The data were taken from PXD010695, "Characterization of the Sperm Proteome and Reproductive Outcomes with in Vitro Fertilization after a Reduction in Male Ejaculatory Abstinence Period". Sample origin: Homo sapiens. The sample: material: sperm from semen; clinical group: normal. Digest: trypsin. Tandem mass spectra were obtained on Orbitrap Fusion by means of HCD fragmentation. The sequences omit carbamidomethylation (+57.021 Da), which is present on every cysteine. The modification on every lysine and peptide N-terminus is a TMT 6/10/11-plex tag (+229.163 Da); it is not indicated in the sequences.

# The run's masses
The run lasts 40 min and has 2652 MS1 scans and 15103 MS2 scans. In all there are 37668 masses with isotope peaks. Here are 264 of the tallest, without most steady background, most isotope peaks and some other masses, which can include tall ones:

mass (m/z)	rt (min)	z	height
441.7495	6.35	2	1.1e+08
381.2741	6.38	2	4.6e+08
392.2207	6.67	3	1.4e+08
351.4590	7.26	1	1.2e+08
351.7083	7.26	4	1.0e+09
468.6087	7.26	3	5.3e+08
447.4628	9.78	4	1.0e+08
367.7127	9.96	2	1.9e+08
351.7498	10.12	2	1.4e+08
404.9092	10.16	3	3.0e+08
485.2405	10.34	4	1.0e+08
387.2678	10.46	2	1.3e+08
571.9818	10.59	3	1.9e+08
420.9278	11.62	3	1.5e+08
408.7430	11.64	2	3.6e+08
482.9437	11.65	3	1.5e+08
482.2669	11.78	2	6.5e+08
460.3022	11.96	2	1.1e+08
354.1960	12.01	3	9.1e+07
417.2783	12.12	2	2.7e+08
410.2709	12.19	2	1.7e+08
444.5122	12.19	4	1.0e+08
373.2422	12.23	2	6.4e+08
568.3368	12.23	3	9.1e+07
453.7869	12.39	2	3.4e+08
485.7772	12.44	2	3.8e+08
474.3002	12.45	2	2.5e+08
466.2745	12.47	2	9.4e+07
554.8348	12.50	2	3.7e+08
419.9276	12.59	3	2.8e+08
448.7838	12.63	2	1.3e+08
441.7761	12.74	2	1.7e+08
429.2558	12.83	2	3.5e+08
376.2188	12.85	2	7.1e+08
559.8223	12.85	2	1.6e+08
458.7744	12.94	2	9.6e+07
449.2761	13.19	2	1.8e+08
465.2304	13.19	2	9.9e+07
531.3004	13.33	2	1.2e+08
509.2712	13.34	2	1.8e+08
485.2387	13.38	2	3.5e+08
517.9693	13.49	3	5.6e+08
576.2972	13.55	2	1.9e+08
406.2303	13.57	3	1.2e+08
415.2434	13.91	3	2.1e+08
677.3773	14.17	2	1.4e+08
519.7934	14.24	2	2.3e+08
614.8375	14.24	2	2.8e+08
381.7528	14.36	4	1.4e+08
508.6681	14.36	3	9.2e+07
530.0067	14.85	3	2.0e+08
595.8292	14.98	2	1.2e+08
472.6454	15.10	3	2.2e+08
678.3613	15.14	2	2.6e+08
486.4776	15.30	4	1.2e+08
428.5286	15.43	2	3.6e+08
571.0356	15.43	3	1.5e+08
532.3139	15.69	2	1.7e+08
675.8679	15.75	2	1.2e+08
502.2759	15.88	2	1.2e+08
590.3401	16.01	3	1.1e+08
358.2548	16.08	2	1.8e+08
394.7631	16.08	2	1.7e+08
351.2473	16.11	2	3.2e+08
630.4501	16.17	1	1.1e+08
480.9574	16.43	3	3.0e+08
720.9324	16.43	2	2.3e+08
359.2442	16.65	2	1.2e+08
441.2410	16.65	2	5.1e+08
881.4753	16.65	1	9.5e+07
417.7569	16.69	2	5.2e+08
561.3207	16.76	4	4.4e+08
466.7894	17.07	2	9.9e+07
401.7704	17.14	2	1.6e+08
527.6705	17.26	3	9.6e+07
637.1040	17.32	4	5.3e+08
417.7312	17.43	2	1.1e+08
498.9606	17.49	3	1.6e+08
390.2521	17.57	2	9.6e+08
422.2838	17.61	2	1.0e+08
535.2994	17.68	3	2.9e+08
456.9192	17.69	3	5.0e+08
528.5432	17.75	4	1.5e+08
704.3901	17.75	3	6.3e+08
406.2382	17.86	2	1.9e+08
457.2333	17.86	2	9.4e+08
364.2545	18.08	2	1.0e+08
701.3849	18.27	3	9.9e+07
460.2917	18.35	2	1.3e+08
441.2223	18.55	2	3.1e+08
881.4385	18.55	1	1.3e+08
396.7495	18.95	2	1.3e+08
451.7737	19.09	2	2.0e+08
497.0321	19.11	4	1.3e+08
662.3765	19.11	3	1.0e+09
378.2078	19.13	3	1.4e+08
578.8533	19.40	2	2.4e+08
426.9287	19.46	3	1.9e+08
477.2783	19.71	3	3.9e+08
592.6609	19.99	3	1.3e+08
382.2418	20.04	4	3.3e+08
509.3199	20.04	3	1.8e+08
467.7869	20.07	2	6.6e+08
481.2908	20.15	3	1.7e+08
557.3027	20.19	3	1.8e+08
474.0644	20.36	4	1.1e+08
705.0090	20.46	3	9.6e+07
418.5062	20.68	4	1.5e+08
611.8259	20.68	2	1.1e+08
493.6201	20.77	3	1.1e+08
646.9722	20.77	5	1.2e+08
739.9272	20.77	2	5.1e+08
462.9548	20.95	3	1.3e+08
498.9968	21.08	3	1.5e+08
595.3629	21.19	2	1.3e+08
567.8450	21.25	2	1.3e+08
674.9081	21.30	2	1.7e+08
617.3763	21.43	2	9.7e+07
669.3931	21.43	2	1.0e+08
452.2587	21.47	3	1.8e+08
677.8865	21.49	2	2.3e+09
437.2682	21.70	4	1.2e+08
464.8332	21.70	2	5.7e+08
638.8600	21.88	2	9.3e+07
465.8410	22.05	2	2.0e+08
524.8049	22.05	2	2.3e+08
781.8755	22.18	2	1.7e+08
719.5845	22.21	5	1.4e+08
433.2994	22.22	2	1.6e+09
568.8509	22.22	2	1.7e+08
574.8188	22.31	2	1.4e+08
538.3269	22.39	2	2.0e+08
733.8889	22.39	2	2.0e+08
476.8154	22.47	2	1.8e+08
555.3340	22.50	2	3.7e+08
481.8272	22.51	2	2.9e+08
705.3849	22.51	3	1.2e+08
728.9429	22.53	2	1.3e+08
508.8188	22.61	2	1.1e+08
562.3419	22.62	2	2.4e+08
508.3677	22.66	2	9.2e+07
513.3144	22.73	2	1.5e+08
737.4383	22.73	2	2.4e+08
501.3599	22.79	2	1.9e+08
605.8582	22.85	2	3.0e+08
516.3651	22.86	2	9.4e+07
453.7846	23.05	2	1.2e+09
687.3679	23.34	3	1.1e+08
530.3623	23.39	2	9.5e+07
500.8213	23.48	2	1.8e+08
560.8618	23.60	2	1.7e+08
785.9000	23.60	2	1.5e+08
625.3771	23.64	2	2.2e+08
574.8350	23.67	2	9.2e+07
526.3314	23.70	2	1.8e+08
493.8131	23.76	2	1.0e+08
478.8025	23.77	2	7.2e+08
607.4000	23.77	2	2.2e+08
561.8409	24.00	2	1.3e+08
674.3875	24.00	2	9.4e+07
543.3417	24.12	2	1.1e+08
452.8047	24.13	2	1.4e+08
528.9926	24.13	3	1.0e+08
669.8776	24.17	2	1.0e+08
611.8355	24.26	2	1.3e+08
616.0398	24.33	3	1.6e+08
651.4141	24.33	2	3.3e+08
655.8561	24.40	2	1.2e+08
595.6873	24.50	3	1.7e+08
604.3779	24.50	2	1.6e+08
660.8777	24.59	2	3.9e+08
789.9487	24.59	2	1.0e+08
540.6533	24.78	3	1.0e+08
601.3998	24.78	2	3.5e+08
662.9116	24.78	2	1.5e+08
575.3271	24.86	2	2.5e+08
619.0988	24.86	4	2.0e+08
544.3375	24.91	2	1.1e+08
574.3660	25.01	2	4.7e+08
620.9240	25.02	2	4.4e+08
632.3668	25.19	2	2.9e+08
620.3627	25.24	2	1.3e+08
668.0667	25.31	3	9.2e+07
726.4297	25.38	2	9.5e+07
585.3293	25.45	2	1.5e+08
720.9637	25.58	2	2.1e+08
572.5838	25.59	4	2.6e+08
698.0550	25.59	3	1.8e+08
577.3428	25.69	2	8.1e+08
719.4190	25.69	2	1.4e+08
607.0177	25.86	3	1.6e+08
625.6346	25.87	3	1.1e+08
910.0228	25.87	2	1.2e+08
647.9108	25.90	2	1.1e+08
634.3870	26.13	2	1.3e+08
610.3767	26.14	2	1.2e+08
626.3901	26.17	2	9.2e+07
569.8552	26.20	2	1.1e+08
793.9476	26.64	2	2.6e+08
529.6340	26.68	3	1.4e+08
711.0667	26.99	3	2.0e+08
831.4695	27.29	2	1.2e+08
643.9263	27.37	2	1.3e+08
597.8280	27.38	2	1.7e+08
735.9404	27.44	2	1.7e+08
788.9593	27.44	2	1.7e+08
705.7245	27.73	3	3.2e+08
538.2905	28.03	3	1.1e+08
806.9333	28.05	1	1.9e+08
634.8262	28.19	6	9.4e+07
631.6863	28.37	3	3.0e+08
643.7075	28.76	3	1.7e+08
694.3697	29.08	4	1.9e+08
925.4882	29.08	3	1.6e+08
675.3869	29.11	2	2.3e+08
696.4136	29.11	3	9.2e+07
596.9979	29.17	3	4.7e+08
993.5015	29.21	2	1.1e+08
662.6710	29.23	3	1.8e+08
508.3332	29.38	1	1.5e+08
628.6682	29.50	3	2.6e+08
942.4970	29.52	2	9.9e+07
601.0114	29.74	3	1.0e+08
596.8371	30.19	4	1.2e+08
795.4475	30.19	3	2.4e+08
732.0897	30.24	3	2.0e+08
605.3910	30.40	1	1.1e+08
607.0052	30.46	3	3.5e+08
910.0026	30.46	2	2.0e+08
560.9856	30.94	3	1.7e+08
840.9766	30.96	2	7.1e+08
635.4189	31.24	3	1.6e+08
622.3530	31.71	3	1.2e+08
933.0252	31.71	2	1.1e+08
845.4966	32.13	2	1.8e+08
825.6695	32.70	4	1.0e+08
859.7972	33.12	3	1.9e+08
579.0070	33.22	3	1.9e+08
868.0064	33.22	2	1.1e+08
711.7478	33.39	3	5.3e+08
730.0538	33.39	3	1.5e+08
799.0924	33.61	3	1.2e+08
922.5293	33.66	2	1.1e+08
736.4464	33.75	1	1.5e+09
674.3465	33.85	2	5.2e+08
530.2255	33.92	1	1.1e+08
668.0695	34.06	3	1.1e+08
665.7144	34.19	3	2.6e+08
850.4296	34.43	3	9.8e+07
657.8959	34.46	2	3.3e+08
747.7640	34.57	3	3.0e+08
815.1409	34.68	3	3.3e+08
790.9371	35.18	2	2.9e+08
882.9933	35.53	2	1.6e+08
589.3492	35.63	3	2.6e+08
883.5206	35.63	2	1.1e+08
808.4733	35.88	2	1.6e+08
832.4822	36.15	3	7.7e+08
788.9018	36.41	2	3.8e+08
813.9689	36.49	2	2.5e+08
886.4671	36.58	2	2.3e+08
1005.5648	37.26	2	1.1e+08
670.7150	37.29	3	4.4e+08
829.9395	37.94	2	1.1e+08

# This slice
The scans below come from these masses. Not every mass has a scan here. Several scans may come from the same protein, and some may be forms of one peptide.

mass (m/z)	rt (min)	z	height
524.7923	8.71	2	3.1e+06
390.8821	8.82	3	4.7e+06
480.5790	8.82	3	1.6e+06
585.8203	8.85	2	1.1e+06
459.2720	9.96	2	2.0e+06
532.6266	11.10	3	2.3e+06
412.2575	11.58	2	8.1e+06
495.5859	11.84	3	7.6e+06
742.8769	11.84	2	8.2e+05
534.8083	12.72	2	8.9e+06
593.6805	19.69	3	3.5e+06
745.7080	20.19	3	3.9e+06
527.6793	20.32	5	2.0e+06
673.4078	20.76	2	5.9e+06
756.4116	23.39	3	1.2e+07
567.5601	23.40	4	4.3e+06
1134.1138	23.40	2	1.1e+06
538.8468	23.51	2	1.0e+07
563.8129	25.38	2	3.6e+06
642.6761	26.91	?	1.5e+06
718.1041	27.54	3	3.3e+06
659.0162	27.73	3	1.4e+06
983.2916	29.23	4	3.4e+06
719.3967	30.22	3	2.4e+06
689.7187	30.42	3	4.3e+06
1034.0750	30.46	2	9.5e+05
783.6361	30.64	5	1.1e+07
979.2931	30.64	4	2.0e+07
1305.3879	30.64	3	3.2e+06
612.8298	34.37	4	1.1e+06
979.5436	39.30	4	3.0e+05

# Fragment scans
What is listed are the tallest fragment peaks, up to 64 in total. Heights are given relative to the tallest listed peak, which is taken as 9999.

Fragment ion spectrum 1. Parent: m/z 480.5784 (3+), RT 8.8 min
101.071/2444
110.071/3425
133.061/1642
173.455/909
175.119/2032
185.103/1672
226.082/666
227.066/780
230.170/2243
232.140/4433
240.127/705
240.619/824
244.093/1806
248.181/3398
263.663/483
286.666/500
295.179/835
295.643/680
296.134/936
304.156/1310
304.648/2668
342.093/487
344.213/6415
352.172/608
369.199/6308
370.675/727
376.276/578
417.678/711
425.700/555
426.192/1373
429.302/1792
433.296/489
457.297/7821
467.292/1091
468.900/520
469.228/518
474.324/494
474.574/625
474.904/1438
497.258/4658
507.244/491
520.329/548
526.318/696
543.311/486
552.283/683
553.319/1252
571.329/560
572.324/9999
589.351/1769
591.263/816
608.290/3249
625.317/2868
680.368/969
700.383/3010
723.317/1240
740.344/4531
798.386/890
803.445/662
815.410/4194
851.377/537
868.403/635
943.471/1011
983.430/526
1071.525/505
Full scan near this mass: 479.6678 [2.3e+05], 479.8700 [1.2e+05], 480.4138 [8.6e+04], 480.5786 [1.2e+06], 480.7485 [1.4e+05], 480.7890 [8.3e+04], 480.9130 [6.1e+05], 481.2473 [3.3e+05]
Peaks accounted for: y(1) = 175.119, y(6) = 740.344, y(6) 2+ = 370.675, y(7) = 868.403, y(8) = 983.430, b(1) = 344.213, b(2) = 457.297, b(3) = 572.324, b(4) = 700.383, y(6)-NH3 = 723.317, y(7)-NH3 = 851.377, y(7)-H2O 2+ = 425.700, y(7)-NH3 2+ = 426.192, a(2) = 429.302, precursor-H2O 3+ = 474.574, precursor-NH3 3+ = 474.904, Imm-Q = 101.071, whole tag = 230.170
Rank 1: NLDQAYEMAR 55% / NLDAQYEMAR 20% / anything else 25%

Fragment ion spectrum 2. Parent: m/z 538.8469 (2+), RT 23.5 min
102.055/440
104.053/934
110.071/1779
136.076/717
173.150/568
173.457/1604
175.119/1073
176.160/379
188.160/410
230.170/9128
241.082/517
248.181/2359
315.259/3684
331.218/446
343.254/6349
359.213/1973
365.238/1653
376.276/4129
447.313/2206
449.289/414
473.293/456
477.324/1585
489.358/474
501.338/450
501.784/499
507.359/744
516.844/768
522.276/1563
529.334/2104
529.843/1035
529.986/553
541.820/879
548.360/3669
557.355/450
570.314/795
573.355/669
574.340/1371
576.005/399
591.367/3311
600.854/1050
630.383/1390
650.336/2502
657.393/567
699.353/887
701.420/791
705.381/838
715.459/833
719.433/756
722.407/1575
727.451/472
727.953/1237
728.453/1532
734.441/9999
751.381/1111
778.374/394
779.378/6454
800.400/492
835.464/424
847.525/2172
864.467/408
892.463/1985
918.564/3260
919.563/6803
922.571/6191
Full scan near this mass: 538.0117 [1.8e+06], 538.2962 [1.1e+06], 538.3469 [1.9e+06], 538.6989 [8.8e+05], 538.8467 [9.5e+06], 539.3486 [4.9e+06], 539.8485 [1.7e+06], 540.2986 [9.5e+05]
Peaks accounted for: none
Rank 1: not identified

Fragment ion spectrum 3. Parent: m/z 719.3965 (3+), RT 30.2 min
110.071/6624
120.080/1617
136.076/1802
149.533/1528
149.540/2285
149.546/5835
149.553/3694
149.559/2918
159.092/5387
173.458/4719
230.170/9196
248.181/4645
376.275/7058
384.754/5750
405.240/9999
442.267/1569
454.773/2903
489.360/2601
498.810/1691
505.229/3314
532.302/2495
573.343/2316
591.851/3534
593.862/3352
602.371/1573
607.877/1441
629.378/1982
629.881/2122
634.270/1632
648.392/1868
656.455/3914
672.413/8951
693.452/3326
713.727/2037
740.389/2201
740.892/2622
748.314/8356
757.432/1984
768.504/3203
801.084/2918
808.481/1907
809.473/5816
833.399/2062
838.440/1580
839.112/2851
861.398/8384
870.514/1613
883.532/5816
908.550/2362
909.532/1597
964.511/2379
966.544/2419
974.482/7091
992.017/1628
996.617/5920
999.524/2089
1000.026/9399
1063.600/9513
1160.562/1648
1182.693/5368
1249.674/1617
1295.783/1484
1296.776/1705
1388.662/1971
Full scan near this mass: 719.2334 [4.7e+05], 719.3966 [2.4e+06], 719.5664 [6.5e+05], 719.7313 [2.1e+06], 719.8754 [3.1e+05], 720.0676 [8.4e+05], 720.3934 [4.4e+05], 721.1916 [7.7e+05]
Peaks accounted for: y(1) = 376.275, y(2) = 489.360, y(8) = 1182.693, y(8) 2+ = 591.851, y(9) = 1295.783, y(9) 2+ = 648.392, b(5) = 861.398, b(6) = 974.482, y(4)-H2O = 672.413, a(5) = 833.399, precursor-NH3 3+ = 713.727, Imm-H = 110.071, whole tag = 230.170, y(9) isotope = 1296.776
Rank 1: DQEMQLIHEISNLK 80% / anything else 20%

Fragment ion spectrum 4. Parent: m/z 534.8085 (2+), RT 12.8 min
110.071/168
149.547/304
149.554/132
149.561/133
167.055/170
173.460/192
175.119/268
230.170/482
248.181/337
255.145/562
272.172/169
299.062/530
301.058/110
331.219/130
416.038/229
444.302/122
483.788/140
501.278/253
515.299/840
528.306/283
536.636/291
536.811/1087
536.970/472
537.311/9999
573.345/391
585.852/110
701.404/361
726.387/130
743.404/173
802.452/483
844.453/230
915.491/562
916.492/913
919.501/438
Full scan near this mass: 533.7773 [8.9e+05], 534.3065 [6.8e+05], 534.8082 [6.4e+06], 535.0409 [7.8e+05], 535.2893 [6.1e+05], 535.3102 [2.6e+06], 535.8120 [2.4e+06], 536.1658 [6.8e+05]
Peaks accounted for: none
Rank 1: unassigned

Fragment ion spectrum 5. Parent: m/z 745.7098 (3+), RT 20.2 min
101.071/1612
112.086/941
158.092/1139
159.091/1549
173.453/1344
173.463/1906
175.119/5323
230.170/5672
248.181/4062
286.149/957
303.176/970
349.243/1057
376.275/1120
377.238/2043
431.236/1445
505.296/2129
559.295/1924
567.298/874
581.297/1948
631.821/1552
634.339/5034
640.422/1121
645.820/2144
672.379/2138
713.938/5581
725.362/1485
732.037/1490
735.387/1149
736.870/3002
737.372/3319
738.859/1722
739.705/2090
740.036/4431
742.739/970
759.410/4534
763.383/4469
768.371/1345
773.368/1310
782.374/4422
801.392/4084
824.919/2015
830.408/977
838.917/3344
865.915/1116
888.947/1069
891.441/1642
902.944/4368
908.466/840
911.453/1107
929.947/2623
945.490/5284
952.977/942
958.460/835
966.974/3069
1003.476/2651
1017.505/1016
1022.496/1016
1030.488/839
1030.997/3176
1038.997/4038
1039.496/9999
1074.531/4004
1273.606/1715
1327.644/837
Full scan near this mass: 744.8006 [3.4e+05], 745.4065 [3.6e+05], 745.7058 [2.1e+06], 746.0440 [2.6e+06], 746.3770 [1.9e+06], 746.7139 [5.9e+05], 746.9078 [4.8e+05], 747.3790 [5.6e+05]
Peaks accounted for: y(1) = 175.119, y(2) = 303.176, y(3) = 431.236, y(4) = 559.295, y(5) = 672.379, y(6) = 759.410, y(7) = 945.490, y(8) = 1074.531, y(11) 2+ = 736.870, y(12) 2+ = 801.392, y(13) 2+ = 865.915, y(14) 2+ = 929.947, b(1) = 377.238, b(2) = 505.296, b(3) = 634.339, b(4) = 763.383, b(5) = 891.441, b(7) 2+ = 581.297, b(8) 2+ = 645.820, b(9) 2+ = 738.859, b(10) 2+ = 782.374, b(11) 2+ = 838.917, b(12) 2+ = 902.944, b(13) 2+ = 966.974, b(14) 2+ = 1030.997, y(1)-NH3 = 158.092, y(2)-NH3 = 286.149, y(10)-NH3 = 1327.644, b(8)-NH3 = 1273.606, b(10)-H2O 2+ = 773.368, b(11)-NH3 2+ = 830.408, b(13)-NH3 2+ = 958.460, b(14)-NH3 2+ = 1022.496, a(1) = 349.243, a(4) = 735.387, precursor-H2O 3+ = 739.705, precursor-NH3 3+ = 740.036, Imm-Q = 101.071, Imm-R-NH3 = 112.086, Imm-W = 159.091, whole tag = 230.170, y(11) 2+ isotope = 737.372
Rank 1: FQEEQNREWSLQQQR 99%

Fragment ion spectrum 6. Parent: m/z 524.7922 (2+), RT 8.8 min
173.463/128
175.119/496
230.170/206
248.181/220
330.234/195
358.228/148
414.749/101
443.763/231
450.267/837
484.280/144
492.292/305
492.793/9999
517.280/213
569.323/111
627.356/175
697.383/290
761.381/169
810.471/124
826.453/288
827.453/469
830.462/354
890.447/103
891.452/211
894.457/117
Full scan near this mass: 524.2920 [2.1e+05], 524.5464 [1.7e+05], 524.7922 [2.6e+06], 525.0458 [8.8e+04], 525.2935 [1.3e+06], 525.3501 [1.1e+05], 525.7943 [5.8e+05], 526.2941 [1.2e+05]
Peaks accounted for: none
Rank 1: unassigned

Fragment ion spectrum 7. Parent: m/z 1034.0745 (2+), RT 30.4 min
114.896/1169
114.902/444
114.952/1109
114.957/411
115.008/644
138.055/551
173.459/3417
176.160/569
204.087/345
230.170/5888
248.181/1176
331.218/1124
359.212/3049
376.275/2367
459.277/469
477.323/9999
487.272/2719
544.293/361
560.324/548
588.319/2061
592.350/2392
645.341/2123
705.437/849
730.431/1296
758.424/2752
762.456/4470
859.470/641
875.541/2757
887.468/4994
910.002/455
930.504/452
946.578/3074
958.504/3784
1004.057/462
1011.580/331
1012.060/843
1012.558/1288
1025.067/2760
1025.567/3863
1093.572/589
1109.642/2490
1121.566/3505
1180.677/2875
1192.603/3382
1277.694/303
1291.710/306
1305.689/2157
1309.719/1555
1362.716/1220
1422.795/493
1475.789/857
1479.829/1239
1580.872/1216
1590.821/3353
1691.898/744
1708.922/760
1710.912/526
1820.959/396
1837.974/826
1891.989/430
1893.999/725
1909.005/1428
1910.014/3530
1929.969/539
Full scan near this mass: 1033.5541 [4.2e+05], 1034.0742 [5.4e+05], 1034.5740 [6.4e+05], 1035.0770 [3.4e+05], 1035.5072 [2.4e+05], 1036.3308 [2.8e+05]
Peaks accounted for: y(1) = 376.275, y(2) = 477.323, y(3) = 592.350, y(4) = 705.437, y(5) = 762.456, y(6) = 875.541, y(7) = 946.578, y(8) = 1109.642, y(9) = 1180.677, y(10) = 1309.719, y(11) = 1422.795, y(12) = 1479.829, y(13) = 1580.872, y(14) = 1708.922, b(1) = 359.212, b(2) = 487.272, b(3) = 588.319, b(4) = 645.341, b(5) = 758.424, b(6) = 887.468, b(7) = 958.504, b(8) = 1121.566, b(9) = 1192.603, b(10) = 1305.689, b(11) = 1362.716, b(12) = 1475.789, b(13) = 1590.821, y(10)-H2O = 1291.710, a(1) = 331.218, a(2) = 459.277, a(3) = 560.324, a(5) = 730.431, a(6) = 859.470, a(7) = 930.504, a(8) = 1093.572, a(10) = 1277.694, precursor-H2O 2+ = 1025.067, precursor-NH3 2+ = 1025.567, whole tag = 230.170
Rank 1: EQTGLEAYALGLDTK 99%

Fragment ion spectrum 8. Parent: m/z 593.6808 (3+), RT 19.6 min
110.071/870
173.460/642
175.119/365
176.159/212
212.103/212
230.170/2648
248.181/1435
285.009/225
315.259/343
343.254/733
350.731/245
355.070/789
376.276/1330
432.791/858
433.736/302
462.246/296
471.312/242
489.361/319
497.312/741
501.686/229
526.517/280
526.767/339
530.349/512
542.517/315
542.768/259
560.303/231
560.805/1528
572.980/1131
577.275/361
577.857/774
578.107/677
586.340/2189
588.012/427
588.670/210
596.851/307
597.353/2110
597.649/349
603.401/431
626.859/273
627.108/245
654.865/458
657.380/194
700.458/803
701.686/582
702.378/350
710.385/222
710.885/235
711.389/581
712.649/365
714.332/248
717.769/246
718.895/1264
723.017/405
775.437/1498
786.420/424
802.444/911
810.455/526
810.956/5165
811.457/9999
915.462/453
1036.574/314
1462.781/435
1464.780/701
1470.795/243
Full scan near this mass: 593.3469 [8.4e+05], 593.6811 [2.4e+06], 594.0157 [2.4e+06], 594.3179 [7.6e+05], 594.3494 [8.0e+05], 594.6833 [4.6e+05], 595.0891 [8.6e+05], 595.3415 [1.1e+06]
Peaks accounted for: y(1) = 376.276, y(3) 2+ = 432.791, y(4) 2+ = 497.312, y(6) 2+ = 597.353, y(7) 2+ = 654.865, y(8) 2+ = 718.895, b(1) = 343.254, b(2) = 471.312, b(3) = 586.340, b(4) = 657.380, b(5) = 786.420, b(6) = 915.462, b(8) 2+ = 702.378, y(8)-NH3 2+ = 710.385, a(1) = 315.259, precursor-NH3 3+ = 588.012, whole tag = 230.170, y(8)-NH3 2+ isotope = 710.885
Rank 1: LQDAEEMKK 99%

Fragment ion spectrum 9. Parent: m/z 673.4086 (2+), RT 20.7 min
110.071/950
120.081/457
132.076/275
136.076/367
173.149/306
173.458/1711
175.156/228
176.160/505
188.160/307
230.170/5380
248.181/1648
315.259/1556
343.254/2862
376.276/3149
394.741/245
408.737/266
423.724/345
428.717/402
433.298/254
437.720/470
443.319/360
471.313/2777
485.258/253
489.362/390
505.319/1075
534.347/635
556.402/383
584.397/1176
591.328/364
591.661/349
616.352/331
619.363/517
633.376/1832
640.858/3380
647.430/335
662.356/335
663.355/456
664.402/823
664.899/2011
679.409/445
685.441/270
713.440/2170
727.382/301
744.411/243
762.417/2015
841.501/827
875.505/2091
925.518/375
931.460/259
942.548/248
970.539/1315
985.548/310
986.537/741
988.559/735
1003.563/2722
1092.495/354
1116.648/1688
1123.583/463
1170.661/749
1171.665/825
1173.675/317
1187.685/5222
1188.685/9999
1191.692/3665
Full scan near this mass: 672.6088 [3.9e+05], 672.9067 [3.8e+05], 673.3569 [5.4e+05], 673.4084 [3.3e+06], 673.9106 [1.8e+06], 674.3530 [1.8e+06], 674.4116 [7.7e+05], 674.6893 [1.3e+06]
Peaks accounted for: y(1) = 376.276, y(2) = 505.319, y(3) = 633.376, y(4) = 762.417, y(5) = 875.505, y(6) = 1003.563, b(1) = 343.254, b(2) = 471.313, b(3) = 584.397, b(4) = 713.440, b(5) = 841.501, b(6) = 970.539, y(3)-NH3 = 616.352, y(4)-H2O = 744.411, y(6)-H2O = 985.548, y(6)-NH3 = 986.537, a(1) = 315.259, a(2) = 443.319, a(3) = 556.402, a(4) = 685.441, a(6) = 942.548, precursor-H2O 2+ = 664.402, precursor-NH3 2+ = 664.899, whole tag = 230.170
Rank 1: LQLEQEK 99%

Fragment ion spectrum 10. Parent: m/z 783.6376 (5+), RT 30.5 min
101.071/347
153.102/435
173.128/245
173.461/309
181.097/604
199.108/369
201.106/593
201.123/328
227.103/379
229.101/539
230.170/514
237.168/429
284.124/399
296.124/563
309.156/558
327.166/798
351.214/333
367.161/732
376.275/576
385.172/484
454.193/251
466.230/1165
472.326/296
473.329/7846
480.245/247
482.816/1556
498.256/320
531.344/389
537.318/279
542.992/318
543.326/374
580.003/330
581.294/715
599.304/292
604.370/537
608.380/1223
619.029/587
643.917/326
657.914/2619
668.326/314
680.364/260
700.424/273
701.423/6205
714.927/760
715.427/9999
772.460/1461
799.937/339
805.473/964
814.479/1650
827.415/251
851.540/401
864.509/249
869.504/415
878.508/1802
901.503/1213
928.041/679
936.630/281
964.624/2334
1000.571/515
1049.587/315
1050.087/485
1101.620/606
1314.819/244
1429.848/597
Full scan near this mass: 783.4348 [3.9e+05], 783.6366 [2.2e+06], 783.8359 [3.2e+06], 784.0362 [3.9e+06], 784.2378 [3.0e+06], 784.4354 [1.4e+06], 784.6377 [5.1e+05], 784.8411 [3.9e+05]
Peaks accounted for: y(1) = 376.275, y(2) = 473.329, y(2) 2+ = 237.168, y(3) = 604.370, y(4) = 701.423, y(4) 2+ = 351.214, y(5) = 772.460, y(6) = 901.503, y(7) = 1000.571, y(8) = 1101.620, y(13) 2+ = 799.937, b(3) = 851.540, b(4) = 964.624, b(4) 2+ = 482.816, b(5) 2+ = 531.344, b(7) 2+ = 608.380, b(8) = 1314.819, b(8) 2+ = 657.914, b(9) = 1429.848, b(9) 2+ = 715.427, b(11) 2+ = 814.479, b(12) 2+ = 878.508, b(13) 2+ = 928.041, b(11)-H2O 2+ = 805.473, b(12)-H2O 2+ = 869.504, b(16)-H2O 2+ = 1049.587, a(4) = 936.630, int SL-CO = 173.128, int PT-H2O = 181.097, int PT = 199.108, int PM-CO = 201.106, int SL = 201.123, int PE = 227.103, int PM = 229.101, int PEG = 284.124, int PTQ-H2O = 309.156, int PTQ = 327.166, int PEGT = 385.172, int PPGVD = 466.230, int PEGTL = 498.256, int PEGTLT = 599.304, Imm-Q = 101.071, whole tag = 230.170, b(16)-H2O 2+ isotope = 1050.087
Rank 1: KYTLPPGVDPTQVSSSLSPEGTLTVEAPMPK 99%

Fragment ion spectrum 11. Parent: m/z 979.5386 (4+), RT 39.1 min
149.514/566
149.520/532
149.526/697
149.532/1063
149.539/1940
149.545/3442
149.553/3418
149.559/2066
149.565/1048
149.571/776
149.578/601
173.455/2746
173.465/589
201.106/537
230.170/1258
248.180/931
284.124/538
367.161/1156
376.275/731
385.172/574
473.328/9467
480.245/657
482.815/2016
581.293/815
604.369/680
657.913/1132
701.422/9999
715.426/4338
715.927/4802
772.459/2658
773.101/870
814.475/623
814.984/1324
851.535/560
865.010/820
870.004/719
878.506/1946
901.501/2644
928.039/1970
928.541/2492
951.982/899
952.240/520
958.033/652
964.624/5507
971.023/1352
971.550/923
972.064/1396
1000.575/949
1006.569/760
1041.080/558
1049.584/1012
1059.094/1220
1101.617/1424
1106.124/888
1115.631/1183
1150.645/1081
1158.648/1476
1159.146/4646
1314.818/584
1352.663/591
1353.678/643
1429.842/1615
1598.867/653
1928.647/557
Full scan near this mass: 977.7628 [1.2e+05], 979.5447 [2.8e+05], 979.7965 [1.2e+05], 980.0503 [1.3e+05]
Peaks accounted for: y(1) = 376.275, y(2) = 473.328, y(3) = 604.369, y(4) = 701.422, y(5) = 772.459, y(6) = 901.501, y(7) = 1000.575, y(8) = 1101.617, y(13) = 1598.867, b(3) = 851.535, b(4) = 964.624, b(4) 2+ = 482.815, b(8) = 1314.818, b(8) 2+ = 657.913, b(9) = 1429.842, b(9) 2+ = 715.426, b(11) 2+ = 814.475, b(12) 2+ = 878.506, b(13) 2+ = 928.039, b(14) 2+ = 971.550, b(18) 2+ = 1158.648, b(16)-H2O 2+ = 1049.584, b(17)-H2O 2+ = 1106.124, int PEG = 284.124, int PEGT = 385.172, whole tag = 230.170, b(9) 2+ isotope = 715.927, b(11) 2+ isotope = 814.984, b(13) 2+ isotope = 928.541, b(18) 2+ isotope = 1159.146
Rank 1: KYTLPPGVDPTQVSSSLSPEGTLTVEAPMPK with an M+1 precursor 65% / anything else 35%

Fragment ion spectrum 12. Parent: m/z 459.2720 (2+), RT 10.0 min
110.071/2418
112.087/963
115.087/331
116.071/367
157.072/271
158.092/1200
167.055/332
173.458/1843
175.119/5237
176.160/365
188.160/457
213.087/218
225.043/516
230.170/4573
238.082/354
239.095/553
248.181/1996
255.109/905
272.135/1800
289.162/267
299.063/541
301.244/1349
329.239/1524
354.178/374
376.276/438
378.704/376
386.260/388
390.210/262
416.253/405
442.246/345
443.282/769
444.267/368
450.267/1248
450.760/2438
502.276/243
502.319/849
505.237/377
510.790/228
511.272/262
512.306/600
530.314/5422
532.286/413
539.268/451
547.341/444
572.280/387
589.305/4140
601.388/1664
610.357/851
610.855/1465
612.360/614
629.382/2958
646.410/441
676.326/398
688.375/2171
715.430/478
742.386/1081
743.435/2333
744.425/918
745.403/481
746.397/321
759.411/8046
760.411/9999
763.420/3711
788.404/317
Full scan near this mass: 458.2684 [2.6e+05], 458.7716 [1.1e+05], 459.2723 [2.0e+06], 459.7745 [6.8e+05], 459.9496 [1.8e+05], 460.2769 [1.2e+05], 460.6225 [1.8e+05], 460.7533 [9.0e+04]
Peaks accounted for: y(1) = 175.119, y(2) = 289.162, y(5) = 532.286, y(6) = 589.305, b(1) = 329.239, b(2) = 386.260, b(3) = 443.282, b(4) = 530.314, b(5) = 629.382, y(1)-NH3 = 158.092, y(2)-NH3 = 272.135, y(6)-NH3 = 572.280, b(4)-H2O = 512.306, a(1) = 301.244, a(4) = 502.319, a(5) = 601.388, precursor-H2O 2+ = 450.267, precursor-NH3 2+ = 450.760, Imm-R-NH3 = 112.087, whole tag = 230.170
Rank 1: VGGSVNR 99%

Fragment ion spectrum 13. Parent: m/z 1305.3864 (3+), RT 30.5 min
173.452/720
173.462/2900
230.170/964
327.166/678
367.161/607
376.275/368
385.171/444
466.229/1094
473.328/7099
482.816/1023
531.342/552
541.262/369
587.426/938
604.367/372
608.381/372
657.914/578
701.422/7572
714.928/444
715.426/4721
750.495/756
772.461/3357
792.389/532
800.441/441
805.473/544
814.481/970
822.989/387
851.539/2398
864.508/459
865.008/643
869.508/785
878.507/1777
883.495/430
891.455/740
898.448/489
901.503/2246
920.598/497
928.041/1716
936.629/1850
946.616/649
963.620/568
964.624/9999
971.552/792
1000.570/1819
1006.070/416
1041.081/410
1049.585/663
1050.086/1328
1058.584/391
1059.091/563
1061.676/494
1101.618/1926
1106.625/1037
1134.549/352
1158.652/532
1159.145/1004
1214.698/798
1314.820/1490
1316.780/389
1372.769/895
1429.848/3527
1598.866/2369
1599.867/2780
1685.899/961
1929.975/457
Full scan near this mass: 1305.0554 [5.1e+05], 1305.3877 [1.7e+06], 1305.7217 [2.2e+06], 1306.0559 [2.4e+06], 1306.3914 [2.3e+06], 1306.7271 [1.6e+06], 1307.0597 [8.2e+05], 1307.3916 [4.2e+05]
Same neutral mass as scan 10, at another charge and at about the same time. Recurring here: scan 10's y(1), y(2), y(3), y(4), y(5), y(6), y(7) and y(8).
Peaks accounted for: y(1) = 376.275, y(2) = 473.328, y(3) = 604.367, y(4) = 701.422, y(5) = 772.461, y(6) = 901.503, y(7) = 1000.570, y(8) = 1101.618, y(9) = 1214.698, y(11) = 1372.769, y(13) = 1598.866, y(14) = 1685.899, b(1) = 587.426, b(2) = 750.495, b(3) = 851.539, b(4) = 964.624, b(4) 2+ = 482.816, b(5) = 1061.676, b(5) 2+ = 531.342, b(7) 2+ = 608.381, b(8) = 1314.820, b(8) 2+ = 657.914, b(9) = 1429.848, b(9) 2+ = 715.426, b(11) 2+ = 814.481, b(12) 2+ = 878.507, b(13) 2+ = 928.041, b(14) 2+ = 971.552, b(16) 2+ = 1058.584, b(18) 2+ = 1158.652, y(6)-H2O = 883.495, b(4)-H2O = 946.616, b(11)-H2O 2+ = 805.473, b(12)-H2O 2+ = 869.508, b(15)-H2O 2+ = 1006.070, b(16)-H2O 2+ = 1049.585, b(17)-NH3 2+ = 1106.625, a(4) = 936.629, int PTQ = 327.166, int PEGT = 385.171, int PPGVD = 466.229, whole tag = 230.170, b(16)-H2O 2+ isotope = 1050.086, b(16) 2+ isotope = 1059.091, b(18) 2+ isotope = 1159.145, y(13) isotope = 1599.867
Rank 1: KYTLPPGVDPTQVSSSLSPEGTLTVEAPMPK 99%

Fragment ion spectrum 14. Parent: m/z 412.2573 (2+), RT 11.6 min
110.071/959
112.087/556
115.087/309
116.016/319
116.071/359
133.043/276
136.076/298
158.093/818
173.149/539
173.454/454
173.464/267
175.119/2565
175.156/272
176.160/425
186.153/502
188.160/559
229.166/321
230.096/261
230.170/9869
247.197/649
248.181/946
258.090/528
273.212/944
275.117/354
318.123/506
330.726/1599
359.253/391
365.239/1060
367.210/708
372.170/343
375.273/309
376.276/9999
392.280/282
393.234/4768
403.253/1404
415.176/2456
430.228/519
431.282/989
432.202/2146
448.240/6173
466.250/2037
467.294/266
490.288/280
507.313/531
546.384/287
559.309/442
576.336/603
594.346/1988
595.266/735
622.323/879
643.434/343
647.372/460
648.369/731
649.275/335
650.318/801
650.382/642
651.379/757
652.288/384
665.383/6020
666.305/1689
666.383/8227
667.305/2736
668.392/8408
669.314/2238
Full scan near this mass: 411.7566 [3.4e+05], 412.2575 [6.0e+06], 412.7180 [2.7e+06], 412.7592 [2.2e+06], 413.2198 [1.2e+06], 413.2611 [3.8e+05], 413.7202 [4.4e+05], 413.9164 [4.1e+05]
Peaks accounted for: none
Rank 1: none found

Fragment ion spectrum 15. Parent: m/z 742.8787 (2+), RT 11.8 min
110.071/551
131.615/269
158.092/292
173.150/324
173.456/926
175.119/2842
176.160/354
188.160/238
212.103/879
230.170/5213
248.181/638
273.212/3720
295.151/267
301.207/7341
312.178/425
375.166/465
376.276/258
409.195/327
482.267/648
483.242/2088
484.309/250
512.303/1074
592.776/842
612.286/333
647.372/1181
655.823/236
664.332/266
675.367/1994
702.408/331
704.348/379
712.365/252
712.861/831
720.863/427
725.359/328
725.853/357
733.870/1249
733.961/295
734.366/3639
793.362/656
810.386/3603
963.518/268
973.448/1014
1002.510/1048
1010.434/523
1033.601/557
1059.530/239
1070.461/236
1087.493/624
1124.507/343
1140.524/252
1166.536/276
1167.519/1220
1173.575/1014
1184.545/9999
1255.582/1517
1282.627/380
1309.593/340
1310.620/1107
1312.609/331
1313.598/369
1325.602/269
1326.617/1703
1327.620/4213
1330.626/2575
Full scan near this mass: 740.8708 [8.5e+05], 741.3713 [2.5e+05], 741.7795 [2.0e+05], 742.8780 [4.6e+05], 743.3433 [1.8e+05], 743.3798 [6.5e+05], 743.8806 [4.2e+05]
Peaks accounted for: y(1) = 175.119, y(2) = 312.178, y(4) = 483.242, y(5) = 612.286, y(7) = 810.386, y(8) = 973.448, y(9) = 1087.493, y(10) = 1184.545, y(10) 2+ = 592.776, b(1) = 301.207, b(3) = 512.303, b(4) = 675.367, b(7) = 1002.510, b(8) = 1059.530, b(9) = 1173.575, b(10) 2+ = 655.823, y(1)-NH3 = 158.092, y(2)-NH3 = 295.151, y(3)-NH3 = 409.195, y(7)-NH3 = 793.362, y(9)-NH3 = 1070.461, y(10)-H2O = 1166.536, y(10)-NH3 = 1167.519, a(1) = 273.212, a(3) = 484.309, a(4) = 647.372, precursor-H2O 2+ = 733.870, precursor-NH3 2+ = 734.366, int PN = 212.103, int PNY = 375.166, Imm-H = 110.071, whole tag = 230.170
Rank 1: APNYPTEGNHR 99%

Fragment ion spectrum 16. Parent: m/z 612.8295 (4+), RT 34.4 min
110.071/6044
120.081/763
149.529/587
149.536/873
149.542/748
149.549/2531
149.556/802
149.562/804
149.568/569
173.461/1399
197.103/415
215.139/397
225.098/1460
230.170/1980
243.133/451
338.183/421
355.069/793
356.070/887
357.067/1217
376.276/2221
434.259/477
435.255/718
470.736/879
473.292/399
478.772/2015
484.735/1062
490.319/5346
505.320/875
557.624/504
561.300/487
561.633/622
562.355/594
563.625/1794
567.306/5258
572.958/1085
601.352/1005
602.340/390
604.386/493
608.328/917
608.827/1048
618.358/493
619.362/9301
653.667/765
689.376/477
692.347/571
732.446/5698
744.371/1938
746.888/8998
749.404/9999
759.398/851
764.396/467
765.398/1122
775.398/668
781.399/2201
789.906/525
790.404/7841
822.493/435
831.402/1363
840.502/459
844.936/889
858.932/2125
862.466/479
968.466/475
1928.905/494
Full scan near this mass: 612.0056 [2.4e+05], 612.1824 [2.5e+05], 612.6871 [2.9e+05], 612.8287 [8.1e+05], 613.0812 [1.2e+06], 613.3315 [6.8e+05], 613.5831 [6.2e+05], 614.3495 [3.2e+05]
Peaks accounted for: y(1) = 376.276, y(2) = 490.319, y(3) = 619.362, y(4) = 732.446, y(5) 2+ = 435.255, y(6) 2+ = 478.772, b(2) = 434.259, b(5) = 749.404, b(8) 2+ = 567.306, b(10) 2+ = 689.376, b(11) 2+ = 746.888, b(12) 2+ = 790.404, b(13) 2+ = 858.932, b(13) 3+ = 572.958, b(15) 3+ = 653.667, y(2)-NH3 = 473.292, y(3)-H2O = 601.352, y(3)-NH3 = 602.340, b(12)-H2O 2+ = 781.399, precursor-H2O 4+ = 608.328, int SH-CO = 197.103, int LE-CO = 215.139, int SH = 225.098, int LE = 243.133, int SHL = 338.183, Imm-H = 110.071, Imm-F = 120.081, whole tag = 230.170
Rank 1: GFLSDLRDMLDSHLENK 99%

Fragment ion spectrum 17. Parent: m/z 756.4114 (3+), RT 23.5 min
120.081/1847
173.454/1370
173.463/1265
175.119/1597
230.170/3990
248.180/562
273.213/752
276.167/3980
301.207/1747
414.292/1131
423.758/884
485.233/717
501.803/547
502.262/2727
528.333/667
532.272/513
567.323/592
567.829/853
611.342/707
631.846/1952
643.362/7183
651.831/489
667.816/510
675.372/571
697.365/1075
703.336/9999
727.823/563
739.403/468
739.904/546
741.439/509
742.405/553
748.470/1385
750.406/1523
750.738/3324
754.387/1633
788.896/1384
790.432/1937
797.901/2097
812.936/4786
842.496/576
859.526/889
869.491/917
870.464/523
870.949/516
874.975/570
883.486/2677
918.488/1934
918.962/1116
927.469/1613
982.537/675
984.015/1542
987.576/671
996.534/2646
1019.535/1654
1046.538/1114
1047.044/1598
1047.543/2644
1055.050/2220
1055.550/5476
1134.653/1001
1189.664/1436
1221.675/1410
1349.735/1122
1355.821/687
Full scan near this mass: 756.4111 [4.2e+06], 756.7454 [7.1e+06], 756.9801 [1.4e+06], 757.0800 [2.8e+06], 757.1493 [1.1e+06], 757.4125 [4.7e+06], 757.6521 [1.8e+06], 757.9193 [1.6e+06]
Peaks accounted for: y(1) = 175.119, y(2) = 276.167, y(4) = 502.262, y(5) = 859.526, y(6) = 987.576, y(7) = 1134.653, y(7) 2+ = 567.829, y(8) = 1221.675, y(8) 2+ = 611.342, y(9) = 1349.735, y(9) 2+ = 675.372, y(10) 2+ = 739.403, y(11) 2+ = 812.936, y(13) 2+ = 927.469, y(14) 2+ = 984.015, b(1) = 301.207, b(2) = 414.292, b(3) = 528.333, b(4) = 643.362, b(5) = 790.432, b(6) = 918.488, b(7) = 1046.538, b(11) 2+ = 883.486, b(13) 2+ = 996.534, y(4)-NH3 = 485.233, y(5)-NH3 = 842.496, y(13)-NH3 2+ = 918.962, b(11)-NH3 2+ = 874.975, a(1) = 273.213, precursor-H2O 3+ = 750.406, precursor-NH3 3+ = 750.738, Imm-F = 120.081, whole tag = 230.170, y(10) 2+ isotope = 739.904
Rank 1: AINDFQQSFQKPETR 99%

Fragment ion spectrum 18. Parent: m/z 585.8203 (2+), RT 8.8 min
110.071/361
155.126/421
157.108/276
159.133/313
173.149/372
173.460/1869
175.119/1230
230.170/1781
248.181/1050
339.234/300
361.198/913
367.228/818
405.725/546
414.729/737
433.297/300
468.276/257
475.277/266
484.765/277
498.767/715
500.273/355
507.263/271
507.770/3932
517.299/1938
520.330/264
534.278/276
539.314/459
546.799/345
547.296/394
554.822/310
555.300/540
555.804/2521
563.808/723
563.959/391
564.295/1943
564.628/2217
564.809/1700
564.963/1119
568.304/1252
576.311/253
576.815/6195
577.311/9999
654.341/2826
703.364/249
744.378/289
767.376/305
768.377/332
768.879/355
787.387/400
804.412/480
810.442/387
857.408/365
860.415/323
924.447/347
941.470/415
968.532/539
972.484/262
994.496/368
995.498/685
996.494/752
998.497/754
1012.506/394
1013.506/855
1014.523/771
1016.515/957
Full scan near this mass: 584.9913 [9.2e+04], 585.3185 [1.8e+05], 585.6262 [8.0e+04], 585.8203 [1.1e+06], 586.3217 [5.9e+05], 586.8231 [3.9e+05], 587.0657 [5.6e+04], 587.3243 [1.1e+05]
Peaks accounted for: y(1) = 175.119, y(2) = 361.198, y(3) = 517.299, y(5) = 703.364, y(6) = 804.412, b(1) = 367.228, b(2) = 468.276, b(3) = 539.314, b(4) = 654.341, b(5) = 810.442, b(5) 2+ = 405.725, b(6) 2+ = 498.767, y(1)-H2O = 157.108, y(3)-NH3 = 500.273, y(6)-NH3 = 787.387, a(1) = 339.234, precursor-H2O 2+ = 576.815, precursor-NH3 2+ = 577.311, Imm-H = 110.071, whole tag = 230.170
Rank 1: HTADRWR 99%

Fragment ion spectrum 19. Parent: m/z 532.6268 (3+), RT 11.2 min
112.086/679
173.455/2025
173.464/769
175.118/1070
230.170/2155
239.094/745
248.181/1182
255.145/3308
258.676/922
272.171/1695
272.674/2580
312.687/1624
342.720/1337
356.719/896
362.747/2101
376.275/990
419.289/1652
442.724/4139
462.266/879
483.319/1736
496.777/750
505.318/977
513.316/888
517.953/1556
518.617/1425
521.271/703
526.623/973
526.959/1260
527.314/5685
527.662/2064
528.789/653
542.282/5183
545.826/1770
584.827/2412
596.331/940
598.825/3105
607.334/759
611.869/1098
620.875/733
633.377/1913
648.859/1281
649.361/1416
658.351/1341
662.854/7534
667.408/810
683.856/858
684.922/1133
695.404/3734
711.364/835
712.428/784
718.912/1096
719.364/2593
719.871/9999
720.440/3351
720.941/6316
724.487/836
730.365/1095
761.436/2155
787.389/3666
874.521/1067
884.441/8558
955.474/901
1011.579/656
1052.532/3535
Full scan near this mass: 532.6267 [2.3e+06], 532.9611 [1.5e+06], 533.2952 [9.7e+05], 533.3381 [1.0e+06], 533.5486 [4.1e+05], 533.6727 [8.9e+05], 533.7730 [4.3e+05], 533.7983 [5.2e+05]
Peaks accounted for: y(1) = 175.118, y(2) = 272.171, y(4) = 513.316, y(6) = 730.365, y(7) = 787.389, y(8) = 884.441, y(8) 2+ = 442.724, y(9) = 955.474, y(10) = 1052.532, b(3) 2+ = 272.674, b(5) = 712.428, b(5) 2+ = 356.719, b(8) 2+ = 462.266, b(9) 2+ = 542.282, b(10) 2+ = 598.825, b(11) 2+ = 662.854, y(2)-NH3 = 255.145, b(3)-NH3 = 527.314, b(4)-NH3 2+ = 312.687, b(5)-NH3 = 695.404, precursor-H2O 3+ = 526.623, Imm-R-NH3 = 112.086, whole tag = 230.170, precursor-H2O 3+ isotope = 526.959
Rank 1: GTRPAPGGCIQPR 99%
Further peaks fit a co-eluting peptide: KHLQQEK (3+), giving y(1) = 376.275, y(2) = 505.318, y(3) = 633.377, b(2) = 724.487, y(4) = 761.436, y(5) = 874.521, y(6) = 1011.579

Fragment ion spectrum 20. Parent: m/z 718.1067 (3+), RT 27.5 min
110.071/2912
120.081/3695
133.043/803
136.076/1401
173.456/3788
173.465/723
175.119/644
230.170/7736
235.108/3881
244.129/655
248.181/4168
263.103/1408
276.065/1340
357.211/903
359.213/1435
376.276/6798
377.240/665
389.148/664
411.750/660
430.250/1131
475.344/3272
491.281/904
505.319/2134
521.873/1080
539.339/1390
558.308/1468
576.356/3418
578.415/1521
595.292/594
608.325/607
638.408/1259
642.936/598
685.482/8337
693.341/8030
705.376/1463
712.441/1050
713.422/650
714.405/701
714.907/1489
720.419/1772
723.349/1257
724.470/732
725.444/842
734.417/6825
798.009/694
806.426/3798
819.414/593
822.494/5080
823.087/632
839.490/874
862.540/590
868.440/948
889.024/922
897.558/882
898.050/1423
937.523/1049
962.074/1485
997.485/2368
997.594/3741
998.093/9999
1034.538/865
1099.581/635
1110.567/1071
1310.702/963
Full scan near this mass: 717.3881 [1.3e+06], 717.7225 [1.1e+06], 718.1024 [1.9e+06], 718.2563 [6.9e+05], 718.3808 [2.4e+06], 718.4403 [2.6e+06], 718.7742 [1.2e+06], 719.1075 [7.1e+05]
Peaks accounted for: y(1) = 376.276, y(2) = 475.344, y(4) = 685.482, y(5) 2+ = 521.873, y(6) 2+ = 578.415, y(7) 2+ = 642.936, y(8) 2+ = 724.470, y(9) 2+ = 798.009, y(11) 2+ = 897.558, b(1) = 359.213, b(2) = 430.250, b(3) = 558.308, b(4) = 705.376, b(5) = 868.440, b(6) = 997.485, b(7) = 1110.567, b(8) 2+ = 734.417, b(10) 2+ = 839.490, b(11) 2+ = 889.024, Imm-F = 120.081, Imm-Y = 136.076, whole tag = 230.170
Rank 1: EAQFYEIKPLVK 99%

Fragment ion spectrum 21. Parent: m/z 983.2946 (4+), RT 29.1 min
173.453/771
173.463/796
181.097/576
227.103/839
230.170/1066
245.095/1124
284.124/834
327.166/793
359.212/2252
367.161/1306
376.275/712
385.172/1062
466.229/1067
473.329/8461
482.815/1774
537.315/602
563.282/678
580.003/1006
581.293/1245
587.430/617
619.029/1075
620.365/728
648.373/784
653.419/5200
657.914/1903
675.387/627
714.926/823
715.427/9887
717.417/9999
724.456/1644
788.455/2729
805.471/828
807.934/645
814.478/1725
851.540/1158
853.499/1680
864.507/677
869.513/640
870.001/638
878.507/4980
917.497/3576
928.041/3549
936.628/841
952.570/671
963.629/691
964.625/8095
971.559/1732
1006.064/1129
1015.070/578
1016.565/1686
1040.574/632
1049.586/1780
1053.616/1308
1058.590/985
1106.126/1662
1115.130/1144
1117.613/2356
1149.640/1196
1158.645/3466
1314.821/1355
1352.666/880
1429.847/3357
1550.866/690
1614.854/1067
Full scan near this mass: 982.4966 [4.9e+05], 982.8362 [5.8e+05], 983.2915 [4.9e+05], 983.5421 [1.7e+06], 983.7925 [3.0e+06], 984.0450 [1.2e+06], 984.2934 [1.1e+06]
Relative to scan 10, this peptide measures about 16.00 Da heavier. Shared peaks include that scan's b(8) 2+, b(9), b(9) 2+, b(11) 2+, b(12) 2+, b(13) 2+, y(1) and y(2). Moved by the same mass, divided by the ion's charge: scan 10's y(3) to 620.365, y(4) to 717.417, y(4) 2+ to 359.212, y(5) to 788.455, y(6) to 917.497.
Peaks accounted for: y(1) = 376.275, y(2) = 473.329, y(3) = 620.365, y(4) = 717.417, y(4) 2+ = 359.212, y(5) = 788.455, y(6) = 917.497, y(7) = 1016.565, y(8) = 1117.613, y(13) = 1614.854, y(13) 2+ = 807.934, b(1) = 587.430, b(3) = 851.540, b(4) = 964.625, b(4) 2+ = 482.815, b(8) = 1314.821, b(8) 2+ = 657.914, b(9) = 1429.847, b(9) 2+ = 715.427, b(11) 2+ = 814.478, b(12) 2+ = 878.507, b(13) 2+ = 928.041, b(14) 2+ = 971.559, b(15) 2+ = 1015.070, b(16) 2+ = 1058.590, b(17) 2+ = 1115.130, b(18) 2+ = 1158.645, y(4)-CH4SO = 653.419, y(5)-CH4SO = 724.456, y(6)-CH4SO = 853.499, y(7)-CH4SO = 952.570, y(8)-CH4SO = 1053.616, y(13)-CH4SO = 1550.866, b(11)-H2O 2+ = 805.471, b(12)-NH3 2+ = 870.001, b(15)-H2O 2+ = 1006.064, b(16)-H2O 2+ = 1049.586, b(17)-H2O 2+ = 1106.126, b(18)-H2O 2+ = 1149.640, a(4) = 936.628, int PE = 227.103, int PM(+15.99) = 245.095, int PEG = 284.124, int PTQ = 327.166, int PEGT = 385.172, int PPGVD = 466.229, int PPGVDP = 563.282, whole tag = 230.170
Rank 1: KYTLPPGVDPTQVSSSLSPEGTLTVEAPM(+15.99)PK 99%

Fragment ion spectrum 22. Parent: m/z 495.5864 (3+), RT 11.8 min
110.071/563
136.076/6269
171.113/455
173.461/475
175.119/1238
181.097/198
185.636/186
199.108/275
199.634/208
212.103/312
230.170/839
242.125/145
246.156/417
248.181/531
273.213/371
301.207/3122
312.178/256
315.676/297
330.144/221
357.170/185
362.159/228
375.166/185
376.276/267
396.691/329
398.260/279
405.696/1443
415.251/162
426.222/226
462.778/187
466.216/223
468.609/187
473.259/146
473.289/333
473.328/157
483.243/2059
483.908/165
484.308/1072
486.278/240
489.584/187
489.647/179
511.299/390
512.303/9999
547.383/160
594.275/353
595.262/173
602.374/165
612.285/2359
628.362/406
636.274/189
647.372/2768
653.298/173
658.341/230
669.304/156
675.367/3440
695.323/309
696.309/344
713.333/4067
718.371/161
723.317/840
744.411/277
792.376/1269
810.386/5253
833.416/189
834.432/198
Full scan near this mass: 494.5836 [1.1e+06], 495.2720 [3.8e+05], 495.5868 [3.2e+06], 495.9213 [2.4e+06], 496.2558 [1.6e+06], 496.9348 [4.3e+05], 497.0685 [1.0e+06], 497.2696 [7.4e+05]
The same neutral mass as scan 15, at another charge and at about the same time. The peaks in common include that scan's b(1), b(3), b(4), y(1), y(2), y(4), y(5) and y(7).
Peaks accounted for: y(1) = 175.119, y(2) = 312.178, y(3) = 426.222, y(4) = 483.243, y(4) 2+ = 242.125, y(5) = 612.285, y(6) = 713.333, y(6) 2+ = 357.170, y(7) = 810.386, y(7) 2+ = 405.696, b(1) = 301.207, b(2) = 398.260, b(3) = 512.303, b(4) = 675.367, y(4)-NH3 = 466.216, y(5)-H2O = 594.275, y(5)-NH3 = 595.262, y(6)-H2O = 695.323, y(6)-NH3 = 696.309, y(7)-H2O = 792.376, y(7)-H2O 2+ = 396.691, b(4)-NH3 = 658.341, a(1) = 273.213, a(3) = 484.308, a(4) = 647.372, precursor-H2O 3+ = 489.584, int PT-CO = 171.113, int PT-H2O = 181.097, int PT = 199.108, int PN = 212.103, int PNY = 375.166, int PTEGNH = 636.274, Imm-H = 110.071, Imm-Y = 136.076, whole tag = 230.170
Rank 1: APNYPTEGNHR 99%

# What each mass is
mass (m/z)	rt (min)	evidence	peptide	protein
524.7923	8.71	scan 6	no label	-
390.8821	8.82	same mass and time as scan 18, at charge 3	HTADRWR	HSPB1
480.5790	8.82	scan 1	NLDQAYEMAR (uncertain)	-
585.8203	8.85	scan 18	HTADRWR	HSPB1
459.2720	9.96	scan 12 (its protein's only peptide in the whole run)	VGGSVNR	HEATR5B (rests on one peptide)
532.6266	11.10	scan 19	GTRPAPGGCIQPR	CAMKK2
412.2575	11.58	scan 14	no label	-
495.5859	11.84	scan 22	APNYPTEGNHR	NIF3L1
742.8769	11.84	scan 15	APNYPTEGNHR	NIF3L1
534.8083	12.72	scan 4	no label	-
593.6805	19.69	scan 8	LQDAEEMKK	KIF5C
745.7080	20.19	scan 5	FQEEQNREWSLQQQR	RIBC2
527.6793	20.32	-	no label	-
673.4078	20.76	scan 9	LQLEQEK	KIF5C (or a close relative)
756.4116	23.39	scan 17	AINDFQQSFQKPETR	RIBC2
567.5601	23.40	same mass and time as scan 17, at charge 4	AINDFQQSFQKPETR	RIBC2
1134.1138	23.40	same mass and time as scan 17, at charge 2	AINDFQQSFQKPETR	RIBC2
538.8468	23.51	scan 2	no label	-
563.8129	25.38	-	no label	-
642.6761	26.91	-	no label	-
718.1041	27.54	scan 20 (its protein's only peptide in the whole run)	EAQFYEIKPLVK	KCTD14 (rests on one peptide)
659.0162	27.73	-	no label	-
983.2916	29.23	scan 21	KYTLPPGVDPTQVSSSLSPEGTLTVEAPM(+15.99)PK	HSPB1
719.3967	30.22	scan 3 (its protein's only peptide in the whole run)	DQEMQLIHEISNLK (uncertain)	CENPE, if the peptide is right (rests on one peptide)
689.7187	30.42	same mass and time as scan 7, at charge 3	EQTGLEAYALGLDTK	LSS
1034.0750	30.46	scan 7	EQTGLEAYALGLDTK	LSS
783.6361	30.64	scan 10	KYTLPPGVDPTQVSSSLSPEGTLTVEAPMPK	HSPB1
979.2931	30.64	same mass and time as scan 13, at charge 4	KYTLPPGVDPTQVSSSLSPEGTLTVEAPMPK	HSPB1
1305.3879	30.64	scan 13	KYTLPPGVDPTQVSSSLSPEGTLTVEAPMPK	HSPB1
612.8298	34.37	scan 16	GFLSDLRDMLDSHLENK	NIF3L1
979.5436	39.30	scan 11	KYTLPPGVDPTQVSSSLSPEGTLTVEAPMPK with an M+1 precursor (uncertain)	HSPB1, if the peptide is right

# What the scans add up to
- Scans 5 and 17: 2 peptides of RIB43A-like with coiled-coils protein 2 (RIBC2, Q9H4K1). These scans cover residues 98-112 and 159-173 of its 382 residues.
- Scans 8 and 9: 2 peptides of Kinesin heavy chain isoform 5C (KIF5C, O60282). These scans cover residues 693-701 and 742-748 of its 957 residues. 1 of the peptides could also come from a close relative.
- Scans 10, 13, 18 and 21: 2 peptides of Heat shock protein beta-1 (HSPB1, P04792). These scans cover residues 90-96 and 141-171 of its 205 residues. Scan 11 may belong here too.
- Scans 15, 16 and 22: 2 peptides of NIF3-like protein 1 (NIF3L1, Q9GZT8). These scans cover residues 158-168 and 345-361 of its 377 residues.